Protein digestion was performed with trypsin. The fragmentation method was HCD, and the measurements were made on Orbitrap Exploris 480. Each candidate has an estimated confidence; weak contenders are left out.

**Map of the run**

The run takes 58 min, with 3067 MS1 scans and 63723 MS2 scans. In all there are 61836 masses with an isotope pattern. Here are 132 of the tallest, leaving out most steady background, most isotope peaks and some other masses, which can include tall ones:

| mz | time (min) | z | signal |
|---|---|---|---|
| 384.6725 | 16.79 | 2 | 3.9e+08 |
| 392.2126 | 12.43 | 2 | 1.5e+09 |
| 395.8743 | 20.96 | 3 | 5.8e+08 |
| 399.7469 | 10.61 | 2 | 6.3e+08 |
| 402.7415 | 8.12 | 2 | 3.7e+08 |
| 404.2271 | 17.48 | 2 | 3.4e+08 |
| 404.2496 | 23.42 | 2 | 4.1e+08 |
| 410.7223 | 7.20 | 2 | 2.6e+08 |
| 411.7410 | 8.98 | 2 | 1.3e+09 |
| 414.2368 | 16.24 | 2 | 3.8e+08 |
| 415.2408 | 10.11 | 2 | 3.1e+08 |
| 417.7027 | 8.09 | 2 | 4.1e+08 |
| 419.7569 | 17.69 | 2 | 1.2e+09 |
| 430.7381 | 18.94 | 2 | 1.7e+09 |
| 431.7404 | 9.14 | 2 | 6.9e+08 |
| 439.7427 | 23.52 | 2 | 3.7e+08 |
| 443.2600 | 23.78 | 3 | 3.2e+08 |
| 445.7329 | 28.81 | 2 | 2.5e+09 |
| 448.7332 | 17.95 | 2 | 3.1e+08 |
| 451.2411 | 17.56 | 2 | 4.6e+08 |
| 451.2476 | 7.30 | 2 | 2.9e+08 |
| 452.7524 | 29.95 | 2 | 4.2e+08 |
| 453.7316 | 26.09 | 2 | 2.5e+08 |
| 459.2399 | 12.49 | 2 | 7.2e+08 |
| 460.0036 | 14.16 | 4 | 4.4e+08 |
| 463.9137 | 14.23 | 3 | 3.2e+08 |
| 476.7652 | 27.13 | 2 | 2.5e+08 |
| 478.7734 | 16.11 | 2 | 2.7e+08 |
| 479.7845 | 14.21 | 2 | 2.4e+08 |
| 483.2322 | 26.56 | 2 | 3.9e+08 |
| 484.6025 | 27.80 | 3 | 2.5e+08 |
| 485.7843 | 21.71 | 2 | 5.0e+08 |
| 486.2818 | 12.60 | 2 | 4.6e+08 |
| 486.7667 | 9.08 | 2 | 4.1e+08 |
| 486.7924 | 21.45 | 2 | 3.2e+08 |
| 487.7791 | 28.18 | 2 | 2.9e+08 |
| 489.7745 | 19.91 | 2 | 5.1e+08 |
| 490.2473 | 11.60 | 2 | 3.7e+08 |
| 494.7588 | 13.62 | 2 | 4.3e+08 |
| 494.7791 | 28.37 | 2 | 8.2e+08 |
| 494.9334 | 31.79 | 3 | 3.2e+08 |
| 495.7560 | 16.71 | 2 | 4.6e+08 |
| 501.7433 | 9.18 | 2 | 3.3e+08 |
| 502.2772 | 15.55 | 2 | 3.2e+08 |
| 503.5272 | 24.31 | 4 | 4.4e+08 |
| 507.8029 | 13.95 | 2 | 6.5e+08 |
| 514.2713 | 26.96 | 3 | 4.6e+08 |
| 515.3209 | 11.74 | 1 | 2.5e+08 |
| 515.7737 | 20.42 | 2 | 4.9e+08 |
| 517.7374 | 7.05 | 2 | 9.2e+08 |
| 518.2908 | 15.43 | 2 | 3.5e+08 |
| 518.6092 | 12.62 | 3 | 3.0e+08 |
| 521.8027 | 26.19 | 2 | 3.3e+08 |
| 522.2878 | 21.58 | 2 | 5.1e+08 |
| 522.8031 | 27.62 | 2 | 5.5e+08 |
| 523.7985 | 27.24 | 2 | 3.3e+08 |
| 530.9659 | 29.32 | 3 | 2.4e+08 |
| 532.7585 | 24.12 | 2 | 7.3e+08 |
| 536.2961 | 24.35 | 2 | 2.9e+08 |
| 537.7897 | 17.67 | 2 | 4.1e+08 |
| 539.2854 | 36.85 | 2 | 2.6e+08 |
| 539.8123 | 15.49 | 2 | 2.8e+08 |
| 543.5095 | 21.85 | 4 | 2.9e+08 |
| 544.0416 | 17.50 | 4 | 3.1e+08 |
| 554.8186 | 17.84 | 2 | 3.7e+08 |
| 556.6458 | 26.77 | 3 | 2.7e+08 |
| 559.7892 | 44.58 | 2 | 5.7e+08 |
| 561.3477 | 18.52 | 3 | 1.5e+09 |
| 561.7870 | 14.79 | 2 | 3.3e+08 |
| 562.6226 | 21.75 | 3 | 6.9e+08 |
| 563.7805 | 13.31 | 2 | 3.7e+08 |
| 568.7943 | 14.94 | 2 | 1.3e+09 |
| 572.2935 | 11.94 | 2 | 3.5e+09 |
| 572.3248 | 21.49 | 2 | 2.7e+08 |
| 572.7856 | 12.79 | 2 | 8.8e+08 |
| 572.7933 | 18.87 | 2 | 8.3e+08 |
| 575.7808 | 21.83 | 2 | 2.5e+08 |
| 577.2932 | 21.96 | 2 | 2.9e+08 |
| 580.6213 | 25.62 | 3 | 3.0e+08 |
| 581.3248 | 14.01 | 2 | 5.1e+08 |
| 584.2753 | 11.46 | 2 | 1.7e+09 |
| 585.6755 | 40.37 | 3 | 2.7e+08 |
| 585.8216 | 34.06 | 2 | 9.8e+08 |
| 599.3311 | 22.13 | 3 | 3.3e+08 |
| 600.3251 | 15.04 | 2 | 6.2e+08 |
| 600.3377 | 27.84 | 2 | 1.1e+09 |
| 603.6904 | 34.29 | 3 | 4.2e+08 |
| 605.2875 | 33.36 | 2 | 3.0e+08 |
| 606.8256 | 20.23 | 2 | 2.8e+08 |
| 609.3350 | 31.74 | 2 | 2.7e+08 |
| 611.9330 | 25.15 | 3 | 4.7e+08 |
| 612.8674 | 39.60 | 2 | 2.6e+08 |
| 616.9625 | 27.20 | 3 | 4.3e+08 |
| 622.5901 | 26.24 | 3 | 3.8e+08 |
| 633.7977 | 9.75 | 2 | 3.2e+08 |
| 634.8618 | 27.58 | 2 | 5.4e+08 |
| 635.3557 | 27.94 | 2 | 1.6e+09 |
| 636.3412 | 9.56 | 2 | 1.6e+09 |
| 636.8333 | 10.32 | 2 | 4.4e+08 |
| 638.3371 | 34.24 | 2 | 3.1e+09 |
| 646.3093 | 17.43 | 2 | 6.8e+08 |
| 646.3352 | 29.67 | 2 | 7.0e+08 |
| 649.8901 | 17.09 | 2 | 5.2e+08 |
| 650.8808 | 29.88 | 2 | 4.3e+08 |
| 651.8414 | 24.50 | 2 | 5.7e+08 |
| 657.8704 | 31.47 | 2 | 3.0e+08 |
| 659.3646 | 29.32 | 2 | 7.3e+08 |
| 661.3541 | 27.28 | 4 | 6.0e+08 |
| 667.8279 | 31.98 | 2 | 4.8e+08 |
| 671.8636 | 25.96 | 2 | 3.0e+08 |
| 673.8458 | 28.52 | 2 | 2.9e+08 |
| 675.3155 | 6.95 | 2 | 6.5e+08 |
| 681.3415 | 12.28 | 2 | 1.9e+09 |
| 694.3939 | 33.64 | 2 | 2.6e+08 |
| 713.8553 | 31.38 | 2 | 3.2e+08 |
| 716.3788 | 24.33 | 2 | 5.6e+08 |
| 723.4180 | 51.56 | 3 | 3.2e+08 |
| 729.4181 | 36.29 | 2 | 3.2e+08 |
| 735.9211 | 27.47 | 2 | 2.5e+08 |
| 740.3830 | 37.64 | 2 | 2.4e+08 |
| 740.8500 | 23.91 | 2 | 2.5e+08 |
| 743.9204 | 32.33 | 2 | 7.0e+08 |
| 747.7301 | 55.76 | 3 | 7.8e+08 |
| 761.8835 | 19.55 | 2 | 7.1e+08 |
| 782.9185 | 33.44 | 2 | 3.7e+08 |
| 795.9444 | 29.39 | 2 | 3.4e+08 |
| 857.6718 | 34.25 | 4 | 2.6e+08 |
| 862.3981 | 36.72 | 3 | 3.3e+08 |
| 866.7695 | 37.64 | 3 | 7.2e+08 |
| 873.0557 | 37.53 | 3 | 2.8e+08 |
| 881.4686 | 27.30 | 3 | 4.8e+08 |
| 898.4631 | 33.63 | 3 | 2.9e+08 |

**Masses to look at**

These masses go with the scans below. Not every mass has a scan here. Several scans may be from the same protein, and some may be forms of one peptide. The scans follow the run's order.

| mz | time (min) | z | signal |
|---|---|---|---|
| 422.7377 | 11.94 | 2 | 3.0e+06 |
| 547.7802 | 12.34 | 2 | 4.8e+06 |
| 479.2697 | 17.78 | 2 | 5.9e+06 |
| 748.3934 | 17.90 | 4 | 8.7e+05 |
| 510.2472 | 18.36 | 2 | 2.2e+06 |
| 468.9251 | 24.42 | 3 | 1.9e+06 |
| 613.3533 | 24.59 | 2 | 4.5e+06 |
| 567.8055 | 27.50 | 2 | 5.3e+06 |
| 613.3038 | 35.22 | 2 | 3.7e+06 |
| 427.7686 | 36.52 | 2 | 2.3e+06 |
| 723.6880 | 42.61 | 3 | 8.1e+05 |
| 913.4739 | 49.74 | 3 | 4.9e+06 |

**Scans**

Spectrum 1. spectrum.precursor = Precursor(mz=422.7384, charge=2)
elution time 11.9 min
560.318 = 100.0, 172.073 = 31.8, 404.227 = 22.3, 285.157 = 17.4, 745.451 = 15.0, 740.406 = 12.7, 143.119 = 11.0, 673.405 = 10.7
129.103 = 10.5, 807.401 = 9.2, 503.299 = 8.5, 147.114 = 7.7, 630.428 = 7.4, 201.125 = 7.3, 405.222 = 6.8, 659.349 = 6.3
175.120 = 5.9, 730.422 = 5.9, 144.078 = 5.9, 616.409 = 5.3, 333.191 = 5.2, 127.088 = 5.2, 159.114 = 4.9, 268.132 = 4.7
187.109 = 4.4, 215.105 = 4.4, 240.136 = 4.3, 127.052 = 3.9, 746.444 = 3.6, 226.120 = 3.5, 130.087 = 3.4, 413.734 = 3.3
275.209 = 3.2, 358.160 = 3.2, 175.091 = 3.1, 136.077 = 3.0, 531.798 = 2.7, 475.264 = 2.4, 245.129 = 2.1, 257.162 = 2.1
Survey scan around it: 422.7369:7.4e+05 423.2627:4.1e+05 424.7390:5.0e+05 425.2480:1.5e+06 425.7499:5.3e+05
Annotated peaks: 175.120 = y1 +R, 333.191 = y3 +AS, 404.227 = y4 +A, 503.299 = y5 +V, 560.318 = y6 +G, 673.405 = y7 +I, 730.422 = y8 +G, 172.073 = b2 +NG, 285.157 = b3 +I, 245.129 = y2-NH3, 268.132 = b3-NH3, 144.078 = a2, 257.162 = a3, 413.734 = prec-H2O++
Peptide matches:
* NGIGVAASR, 99%

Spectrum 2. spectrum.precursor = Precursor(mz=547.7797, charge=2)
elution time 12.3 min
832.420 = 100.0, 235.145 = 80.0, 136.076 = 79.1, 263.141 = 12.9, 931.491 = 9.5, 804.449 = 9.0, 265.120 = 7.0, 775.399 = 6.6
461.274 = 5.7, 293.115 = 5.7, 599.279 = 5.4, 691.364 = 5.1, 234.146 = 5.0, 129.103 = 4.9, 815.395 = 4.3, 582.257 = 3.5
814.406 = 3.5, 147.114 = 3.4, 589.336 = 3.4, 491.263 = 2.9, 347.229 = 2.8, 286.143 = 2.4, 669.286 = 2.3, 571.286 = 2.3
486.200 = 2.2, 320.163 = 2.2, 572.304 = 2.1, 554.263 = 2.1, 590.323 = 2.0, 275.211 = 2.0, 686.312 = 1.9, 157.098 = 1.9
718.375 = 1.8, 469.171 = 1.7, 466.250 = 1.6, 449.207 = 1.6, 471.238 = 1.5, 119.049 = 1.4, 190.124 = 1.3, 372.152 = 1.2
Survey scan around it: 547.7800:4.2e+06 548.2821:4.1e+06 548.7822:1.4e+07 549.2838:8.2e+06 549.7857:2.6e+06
Annotated peaks: 147.114 = y1 +K, 234.146 = y2 +S, 347.229 = y3 +L, 461.274 = y4 +N, 589.336 = y5 +Q, 718.375 = y6 +E, 775.399 = y7 +G, 832.420 = y8 +G, 931.491 = y9 +V, 466.250 = y9++, 263.141 = b2 +YV, 320.163 = b3 +G, 129.103 = y1-H2O, 572.304 = y5-NH3, 814.406 = y8-H2O, 815.395 = y8-NH3, 235.145 = a2, 157.098 = int VG, 372.152 = int EQN, 136.076 = Y immonium
Peptide matches:
* YVGGEQNLSK, 99%

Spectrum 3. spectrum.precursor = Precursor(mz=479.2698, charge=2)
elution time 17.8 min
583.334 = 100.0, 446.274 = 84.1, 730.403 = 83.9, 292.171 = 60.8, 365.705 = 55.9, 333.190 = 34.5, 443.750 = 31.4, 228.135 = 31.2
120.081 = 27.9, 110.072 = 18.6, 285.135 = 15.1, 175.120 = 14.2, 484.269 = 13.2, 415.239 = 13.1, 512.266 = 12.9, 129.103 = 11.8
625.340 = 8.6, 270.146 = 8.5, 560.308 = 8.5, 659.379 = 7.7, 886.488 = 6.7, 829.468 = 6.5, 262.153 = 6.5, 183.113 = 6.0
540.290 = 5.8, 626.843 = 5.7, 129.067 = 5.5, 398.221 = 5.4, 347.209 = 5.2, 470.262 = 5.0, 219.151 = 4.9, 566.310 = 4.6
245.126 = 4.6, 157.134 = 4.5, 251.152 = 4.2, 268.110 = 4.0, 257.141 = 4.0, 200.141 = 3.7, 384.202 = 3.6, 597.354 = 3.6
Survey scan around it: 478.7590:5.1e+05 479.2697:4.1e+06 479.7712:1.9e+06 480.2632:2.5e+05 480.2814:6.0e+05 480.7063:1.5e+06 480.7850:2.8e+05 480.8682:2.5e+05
Annotated peaks: 175.120 = y1 +R, 262.153 = y2 +S, 333.190 = y3 +A, 446.274 = y4 +L, 583.334 = y5 +H, 292.171 = y5++, 730.403 = y6 +F, 365.705 = y6++, 829.468 = y7 +V, 415.239 = y7++, 886.488 = y8 +G, 443.750 = y8++, 129.067 = b2 +AG, 228.135 = b3 +V, 512.266 = b5 +FH, 245.126 = y2-NH3, 566.310 = y5-NH3, 200.141 = a3, 484.269 = a5, 470.262 = prec-H2O++, 251.152 = int HL, 257.141 = int FH-CO, 285.135 = int FH, 384.202 = int VFH, 398.221 = int FHL, 110.072 = H immonium, 120.081 = F immonium
Peptide matches:
* AGVFHLASR, 99%

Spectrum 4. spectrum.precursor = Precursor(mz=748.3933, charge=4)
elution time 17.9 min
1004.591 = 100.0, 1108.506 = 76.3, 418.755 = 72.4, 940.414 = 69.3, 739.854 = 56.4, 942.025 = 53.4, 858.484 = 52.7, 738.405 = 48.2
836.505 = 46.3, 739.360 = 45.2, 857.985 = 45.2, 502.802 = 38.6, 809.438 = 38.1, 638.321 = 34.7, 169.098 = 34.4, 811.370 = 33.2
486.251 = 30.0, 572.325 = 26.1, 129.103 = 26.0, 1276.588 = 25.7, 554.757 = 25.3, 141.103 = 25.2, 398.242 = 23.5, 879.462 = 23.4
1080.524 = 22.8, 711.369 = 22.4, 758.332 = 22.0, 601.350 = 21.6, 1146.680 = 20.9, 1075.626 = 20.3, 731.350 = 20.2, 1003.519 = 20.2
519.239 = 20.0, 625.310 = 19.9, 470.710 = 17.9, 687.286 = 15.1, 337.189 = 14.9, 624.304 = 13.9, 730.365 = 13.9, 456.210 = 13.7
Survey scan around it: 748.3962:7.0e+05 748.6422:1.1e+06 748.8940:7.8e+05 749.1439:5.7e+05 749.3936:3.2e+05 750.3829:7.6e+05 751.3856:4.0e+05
Annotated peaks: 398.242 = y4, 836.505 = y9, 418.755 = y9++, 1004.591 = y11 +PA, 502.802 = y11++, 1075.626 = y12 +A, 1146.680 = y13 +A, 738.405 = y16++ +TDI, 857.985 = y19++ +PAA, 572.325 = y19+++, 942.025 = y21++ +PA, 625.310 = b6, 811.370 = b8 +AD, 940.414 = b9 +E, 470.710 = b9++, 519.239 = b10++ +P, 1108.506 = b11 +A, 554.757 = b11++, 1276.588 = b13 +PA, 129.103 = y1-H2O, 141.103 = int PA-CO, 169.098 = int PA, 337.189 = int PAPA, 456.210 = int PAATD, 858.484 = y19++ isotope
Peptide matches:
* GRQPGEADEPAPAPAATDIAAPAPAAAKPGPK, 90%

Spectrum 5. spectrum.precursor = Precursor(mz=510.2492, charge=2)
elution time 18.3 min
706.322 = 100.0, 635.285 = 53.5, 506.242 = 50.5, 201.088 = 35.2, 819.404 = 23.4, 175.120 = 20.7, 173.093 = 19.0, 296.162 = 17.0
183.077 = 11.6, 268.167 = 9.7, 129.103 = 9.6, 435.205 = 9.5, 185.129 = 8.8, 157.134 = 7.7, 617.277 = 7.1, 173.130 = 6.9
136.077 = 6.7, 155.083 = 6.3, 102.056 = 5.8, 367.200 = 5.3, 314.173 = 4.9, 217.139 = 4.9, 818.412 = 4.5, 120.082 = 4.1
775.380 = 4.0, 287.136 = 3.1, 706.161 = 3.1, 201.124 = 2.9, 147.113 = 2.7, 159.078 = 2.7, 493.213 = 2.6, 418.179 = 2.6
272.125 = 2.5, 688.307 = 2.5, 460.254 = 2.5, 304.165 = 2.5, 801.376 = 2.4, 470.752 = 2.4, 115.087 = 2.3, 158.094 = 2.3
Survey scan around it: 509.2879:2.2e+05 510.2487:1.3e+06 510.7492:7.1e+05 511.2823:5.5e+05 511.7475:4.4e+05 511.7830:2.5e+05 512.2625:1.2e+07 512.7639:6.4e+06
Annotated peaks: 175.120 = y1 +R, 304.165 = y2 +E, 435.205 = y3 +M, 506.242 = y4 +A, 635.285 = y5 +E, 706.322 = y6 +A, 819.404 = y7 +I, 201.088 = b2 +EA, 314.173 = b3 +I, 158.094 = y1-NH3, 287.136 = y2-NH3, 418.179 = y3-NH3, 617.277 = y5-H2O, 688.307 = y6-H2O, 183.077 = b2-H2O, 296.162 = b3-H2O, 367.200 = b4-H2O, 102.056 = a1, 173.093 = a2, 157.134 = int AI-CO, 185.129 = int AI, 272.125 = int AEA
Peptide matches:
* EAIAEAMER, 99%

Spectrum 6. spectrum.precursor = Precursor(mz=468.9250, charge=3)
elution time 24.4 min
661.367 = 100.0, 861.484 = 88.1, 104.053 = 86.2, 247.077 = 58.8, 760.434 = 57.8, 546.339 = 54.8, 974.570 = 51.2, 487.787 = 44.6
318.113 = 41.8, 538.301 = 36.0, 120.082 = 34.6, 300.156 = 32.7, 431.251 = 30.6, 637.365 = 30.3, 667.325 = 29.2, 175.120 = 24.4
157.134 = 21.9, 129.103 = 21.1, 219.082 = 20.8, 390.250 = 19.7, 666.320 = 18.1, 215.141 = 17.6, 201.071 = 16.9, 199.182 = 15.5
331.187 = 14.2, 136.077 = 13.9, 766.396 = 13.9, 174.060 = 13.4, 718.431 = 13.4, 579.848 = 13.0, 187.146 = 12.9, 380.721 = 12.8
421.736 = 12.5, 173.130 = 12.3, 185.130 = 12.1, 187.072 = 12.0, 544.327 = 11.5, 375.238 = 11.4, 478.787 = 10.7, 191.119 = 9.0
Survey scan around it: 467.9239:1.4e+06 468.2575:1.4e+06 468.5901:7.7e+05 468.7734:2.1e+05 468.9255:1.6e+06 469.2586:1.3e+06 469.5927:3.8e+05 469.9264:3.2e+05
Annotated peaks: 175.120 = y1 +R, 390.250 = y3 +SK, 546.339 = y5 +GV, 661.367 = y6 +D, 331.187 = y6++, 760.434 = y7 +V, 380.721 = y7++, 861.484 = y8 +T, 431.251 = y8++, 974.570 = y9 +L, 487.787 = y9++, 544.327 = y10++ +I, 579.848 = y11++ +A, 637.365 = y12++ +D, 247.077 = b2 +MD, 318.113 = b3 +A, 478.787 = y9-H2O++, 219.082 = a2, 157.134 = int AI-CO, 185.130 = int AI, 187.072 = int DA, 187.146 = int LT-CO, 215.141 = int LT, 300.156 = int DAI, 104.053 = M immonium
Peptide matches:
* MDAILTVDGVSKR, 99%

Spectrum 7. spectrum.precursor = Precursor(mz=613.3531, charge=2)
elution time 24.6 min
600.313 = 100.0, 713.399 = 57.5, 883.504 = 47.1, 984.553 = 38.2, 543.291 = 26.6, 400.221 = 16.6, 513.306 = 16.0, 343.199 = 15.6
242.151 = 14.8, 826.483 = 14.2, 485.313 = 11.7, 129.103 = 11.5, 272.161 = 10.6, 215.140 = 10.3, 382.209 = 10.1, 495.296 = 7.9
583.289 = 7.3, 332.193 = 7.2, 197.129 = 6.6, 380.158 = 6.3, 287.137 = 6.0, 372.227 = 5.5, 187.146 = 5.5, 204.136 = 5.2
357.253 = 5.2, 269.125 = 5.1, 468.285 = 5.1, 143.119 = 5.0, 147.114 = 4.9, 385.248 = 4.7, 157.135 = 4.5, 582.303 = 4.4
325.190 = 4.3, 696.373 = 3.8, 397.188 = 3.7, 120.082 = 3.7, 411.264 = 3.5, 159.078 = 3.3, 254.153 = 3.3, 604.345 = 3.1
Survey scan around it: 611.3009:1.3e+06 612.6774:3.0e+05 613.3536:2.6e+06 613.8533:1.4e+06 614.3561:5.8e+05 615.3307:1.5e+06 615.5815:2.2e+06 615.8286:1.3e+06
Annotated peaks: 147.114 = y1 +K, 204.136 = y2 +G, 332.193 = y4 +GA, 543.291 = y6 +PN, 600.313 = y7 +G, 713.399 = y8 +I, 826.483 = y9 +L, 883.504 = y10 +G, 984.553 = y11 +T, 242.151 = b3 +GAI, 343.199 = b4 +T, 400.221 = b5 +G, 513.306 = b6 +L, 129.103 = y1-H2O, 583.289 = y7-NH3, 696.373 = y8-NH3, 325.190 = b4-H2O, 382.209 = b5-H2O, 495.296 = b6-H2O, 372.227 = a5, 485.313 = a6, 604.345 = prec-H2O++, 159.078 = int TG, 187.146 = int IT-CO, 197.129 = int IT-H2O, 215.140 = int IT, 254.153 = int ITG-H2O, 269.125 = int GPN, 272.161 = int ITG, 385.248 = int ITGL, 397.188 = int PNGAG
Peptide matches:
* GAITGLIGPNGAGK, 99%

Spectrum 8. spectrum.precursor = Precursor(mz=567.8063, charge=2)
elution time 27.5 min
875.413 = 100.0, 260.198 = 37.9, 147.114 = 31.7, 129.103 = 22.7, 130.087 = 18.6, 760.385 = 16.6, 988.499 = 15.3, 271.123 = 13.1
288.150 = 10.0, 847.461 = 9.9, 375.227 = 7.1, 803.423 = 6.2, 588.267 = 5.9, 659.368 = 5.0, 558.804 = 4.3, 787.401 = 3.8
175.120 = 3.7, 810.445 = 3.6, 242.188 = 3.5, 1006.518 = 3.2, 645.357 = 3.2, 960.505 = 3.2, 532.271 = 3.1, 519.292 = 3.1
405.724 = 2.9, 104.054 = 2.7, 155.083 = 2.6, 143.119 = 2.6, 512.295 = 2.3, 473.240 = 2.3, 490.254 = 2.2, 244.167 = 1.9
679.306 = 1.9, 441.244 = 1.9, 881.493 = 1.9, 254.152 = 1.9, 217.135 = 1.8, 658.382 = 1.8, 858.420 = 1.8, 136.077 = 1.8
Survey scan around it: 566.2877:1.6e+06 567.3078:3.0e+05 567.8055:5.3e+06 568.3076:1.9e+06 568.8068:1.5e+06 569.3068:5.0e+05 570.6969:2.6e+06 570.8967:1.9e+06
Annotated peaks: 147.114 = y1 +K, 260.198 = y2 +L, 375.227 = y3 +D, 490.254 = y4 +D, 847.461 = y7 +PFL, 288.150 = b2 +MR, 532.271 = b4 +PF, 645.357 = b5 +L, 760.385 = b6 +D, 875.413 = b7 +D, 988.499 = b8 +L, 129.103 = y1-H2O, 130.087 = y1-NH3, 242.188 = y2-H2O, 271.123 = b2-NH3, 960.505 = a8, 558.804 = prec-H2O++, 473.240 = int PFLD, 588.267 = int PFLDD, 104.054 = M immonium
Peptide matches:
* MRPFLDDLK, 99%

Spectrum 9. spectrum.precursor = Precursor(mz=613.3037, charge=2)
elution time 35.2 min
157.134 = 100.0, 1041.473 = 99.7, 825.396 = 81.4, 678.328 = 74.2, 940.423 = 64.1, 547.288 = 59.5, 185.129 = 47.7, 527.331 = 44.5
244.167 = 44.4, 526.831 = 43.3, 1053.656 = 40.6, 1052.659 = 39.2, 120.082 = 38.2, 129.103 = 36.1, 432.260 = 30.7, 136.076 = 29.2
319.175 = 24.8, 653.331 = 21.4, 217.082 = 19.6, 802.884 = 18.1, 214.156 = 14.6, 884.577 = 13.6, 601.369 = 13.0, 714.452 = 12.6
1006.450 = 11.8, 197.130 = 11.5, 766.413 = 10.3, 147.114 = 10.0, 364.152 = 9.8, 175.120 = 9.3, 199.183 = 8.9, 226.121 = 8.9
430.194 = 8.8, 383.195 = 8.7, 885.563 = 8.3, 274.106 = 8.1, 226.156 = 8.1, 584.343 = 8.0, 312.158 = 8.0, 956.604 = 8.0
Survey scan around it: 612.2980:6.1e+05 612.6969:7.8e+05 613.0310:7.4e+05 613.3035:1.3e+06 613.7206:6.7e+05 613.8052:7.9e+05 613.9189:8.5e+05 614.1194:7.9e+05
Annotated peaks: 175.120 = y1 +R, 319.175 = y3 +SG, 432.260 = y4 +I, 547.288 = y5 +D, 678.328 = y6 +M, 825.396 = y7 +F, 940.423 = y8 +D, 1041.473 = y9 +T, 185.129 = b2 +AL, 383.195 = b4-H2O, 157.134 = a2, 217.082 = int TD, 364.152 = int TDF, 120.082 = F immonium
Peptide matches:
* ALTDFMDISGR, 99%

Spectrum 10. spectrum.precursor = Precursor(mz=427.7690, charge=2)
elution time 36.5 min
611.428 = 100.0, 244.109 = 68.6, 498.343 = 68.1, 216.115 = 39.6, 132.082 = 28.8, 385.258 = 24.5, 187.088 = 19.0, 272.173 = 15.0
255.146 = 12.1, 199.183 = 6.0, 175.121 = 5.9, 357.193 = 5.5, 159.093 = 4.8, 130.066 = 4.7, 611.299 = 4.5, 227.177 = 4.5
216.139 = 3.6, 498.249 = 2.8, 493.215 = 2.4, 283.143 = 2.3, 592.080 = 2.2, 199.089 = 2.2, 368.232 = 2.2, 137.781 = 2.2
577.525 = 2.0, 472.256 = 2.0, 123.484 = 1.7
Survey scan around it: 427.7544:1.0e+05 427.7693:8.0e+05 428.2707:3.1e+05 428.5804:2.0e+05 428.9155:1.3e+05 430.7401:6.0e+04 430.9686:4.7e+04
Annotated peaks: 175.121 = y1 +R, 272.173 = y2 +P, 385.258 = y3 +L, 498.343 = y4 +L, 611.428 = y5 +L, 244.109 = b2 +GW, 357.193 = b3 +L, 255.146 = y2-NH3, 368.232 = y3-NH3, 216.115 = a2, 199.183 = int LL-CO, 227.177 = int LL, 159.093 = W immonium
Peptide matches:
* GWLLLPR, 99%

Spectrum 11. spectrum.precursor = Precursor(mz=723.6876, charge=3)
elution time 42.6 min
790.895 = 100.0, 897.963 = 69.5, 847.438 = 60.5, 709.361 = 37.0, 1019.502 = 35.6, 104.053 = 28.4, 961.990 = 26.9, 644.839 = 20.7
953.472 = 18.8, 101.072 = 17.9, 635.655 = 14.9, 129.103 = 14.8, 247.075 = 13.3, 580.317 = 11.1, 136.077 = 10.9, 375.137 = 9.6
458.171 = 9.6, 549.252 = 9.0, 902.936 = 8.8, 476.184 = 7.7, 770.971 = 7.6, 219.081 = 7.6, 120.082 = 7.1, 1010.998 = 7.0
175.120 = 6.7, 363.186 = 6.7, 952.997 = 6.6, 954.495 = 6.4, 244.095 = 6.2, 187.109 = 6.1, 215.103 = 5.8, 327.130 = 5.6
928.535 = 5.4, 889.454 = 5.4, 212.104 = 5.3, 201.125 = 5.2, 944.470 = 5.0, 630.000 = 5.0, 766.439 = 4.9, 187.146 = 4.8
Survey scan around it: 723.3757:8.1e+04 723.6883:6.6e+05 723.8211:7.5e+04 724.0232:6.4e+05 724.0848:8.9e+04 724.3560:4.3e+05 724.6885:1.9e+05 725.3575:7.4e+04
Annotated peaks: 175.120 = y1 +R, 363.186 = y3 +GM, 549.252 = y5 +GE, 580.317 = y10++, 644.839 = y11++ +E, 709.361 = y12++ +E, 790.895 = y13++ +Y, 847.438 = y14++ +L, 897.963 = y15++ +T, 961.990 = y16++ +Q, 1019.502 = y17++ +D, 247.075 = b2 +MD, 375.137 = b3 +Q, 476.184 = b4 +T, 889.454 = y15-NH3++, 952.997 = y16-H2O++, 953.472 = y16-NH3++, 1010.998 = y17-NH3++, 458.171 = b4-H2O, 219.081 = a2, 244.095 = int DQ, 101.072 = Q immonium, 104.053 = M immonium, 136.077 = Y immonium
Peptide matches:
* MDQTLYEELVRLEGEGMR, 99%

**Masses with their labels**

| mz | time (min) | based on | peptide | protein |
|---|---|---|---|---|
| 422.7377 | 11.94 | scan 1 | NGIGVAASR | Rossmann fold nucleotide-binding protein (A0A4P6HMD9) |
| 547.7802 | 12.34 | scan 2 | YVGGEQNLSK | Rossmann fold nucleotide-binding protein (A0A4P6HMD9) |
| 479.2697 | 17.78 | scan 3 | AGVFHLASR | Rossmann fold nucleotide-binding protein (A0A4P6HMD9) |
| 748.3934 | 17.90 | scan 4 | GRQPGEADEPAPAPAATDIAAPAPAAAKPGPK | Uncharacterized protein (A0A4P6HSQ7) |
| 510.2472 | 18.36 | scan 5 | EAIAEAMER | Rossmann fold nucleotide-binding protein (A0A4P6HMD9) |
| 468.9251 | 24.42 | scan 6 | MDAILTVDGVSKR | ABC transporter ATP-binding protein (A0A4P6HNQ6) |
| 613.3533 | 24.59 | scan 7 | GAITGLIGPNGAGK | ABC transporter ATP-binding protein (A0A4P6HNQ6) |
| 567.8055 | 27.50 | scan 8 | MRPFLDDLK | Rossmann fold nucleotide-binding protein (A0A4P6HMD9) |
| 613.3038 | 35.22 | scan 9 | ALTDFMDISGR | Rossmann fold nucleotide-binding protein (A0A4P6HMD9) |
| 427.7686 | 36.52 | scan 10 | GWLLLPR | Rossmann fold nucleotide-binding protein (A0A4P6HMD9) |
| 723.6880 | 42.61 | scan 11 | MDQTLYEELVRLEGEGMR | Rossmann fold nucleotide-binding protein (A0A4P6HMD9) |
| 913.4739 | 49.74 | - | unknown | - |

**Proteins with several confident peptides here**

- Scans 1, 2, 3, 5, 8, 9, 10 and 11: 8 peptides of Rossmann fold nucleotide-binding protein (C3Y92_14410, A0A4P6HMD9, Solidesulfovibrio carbinolicus). These scans cover residues 60-70, 141-156, 242-250, 398-416, 435-443 and 460-477 of its 755 residues.
- Scans 6 and 7: 2 peptides of ABC transporter ATP-binding protein (C3Y92_10785, A0A4P6HNQ6, Solidesulfovibrio carbinolicus). These scans cover residues 1-13 and 30-43 of its 262 residues.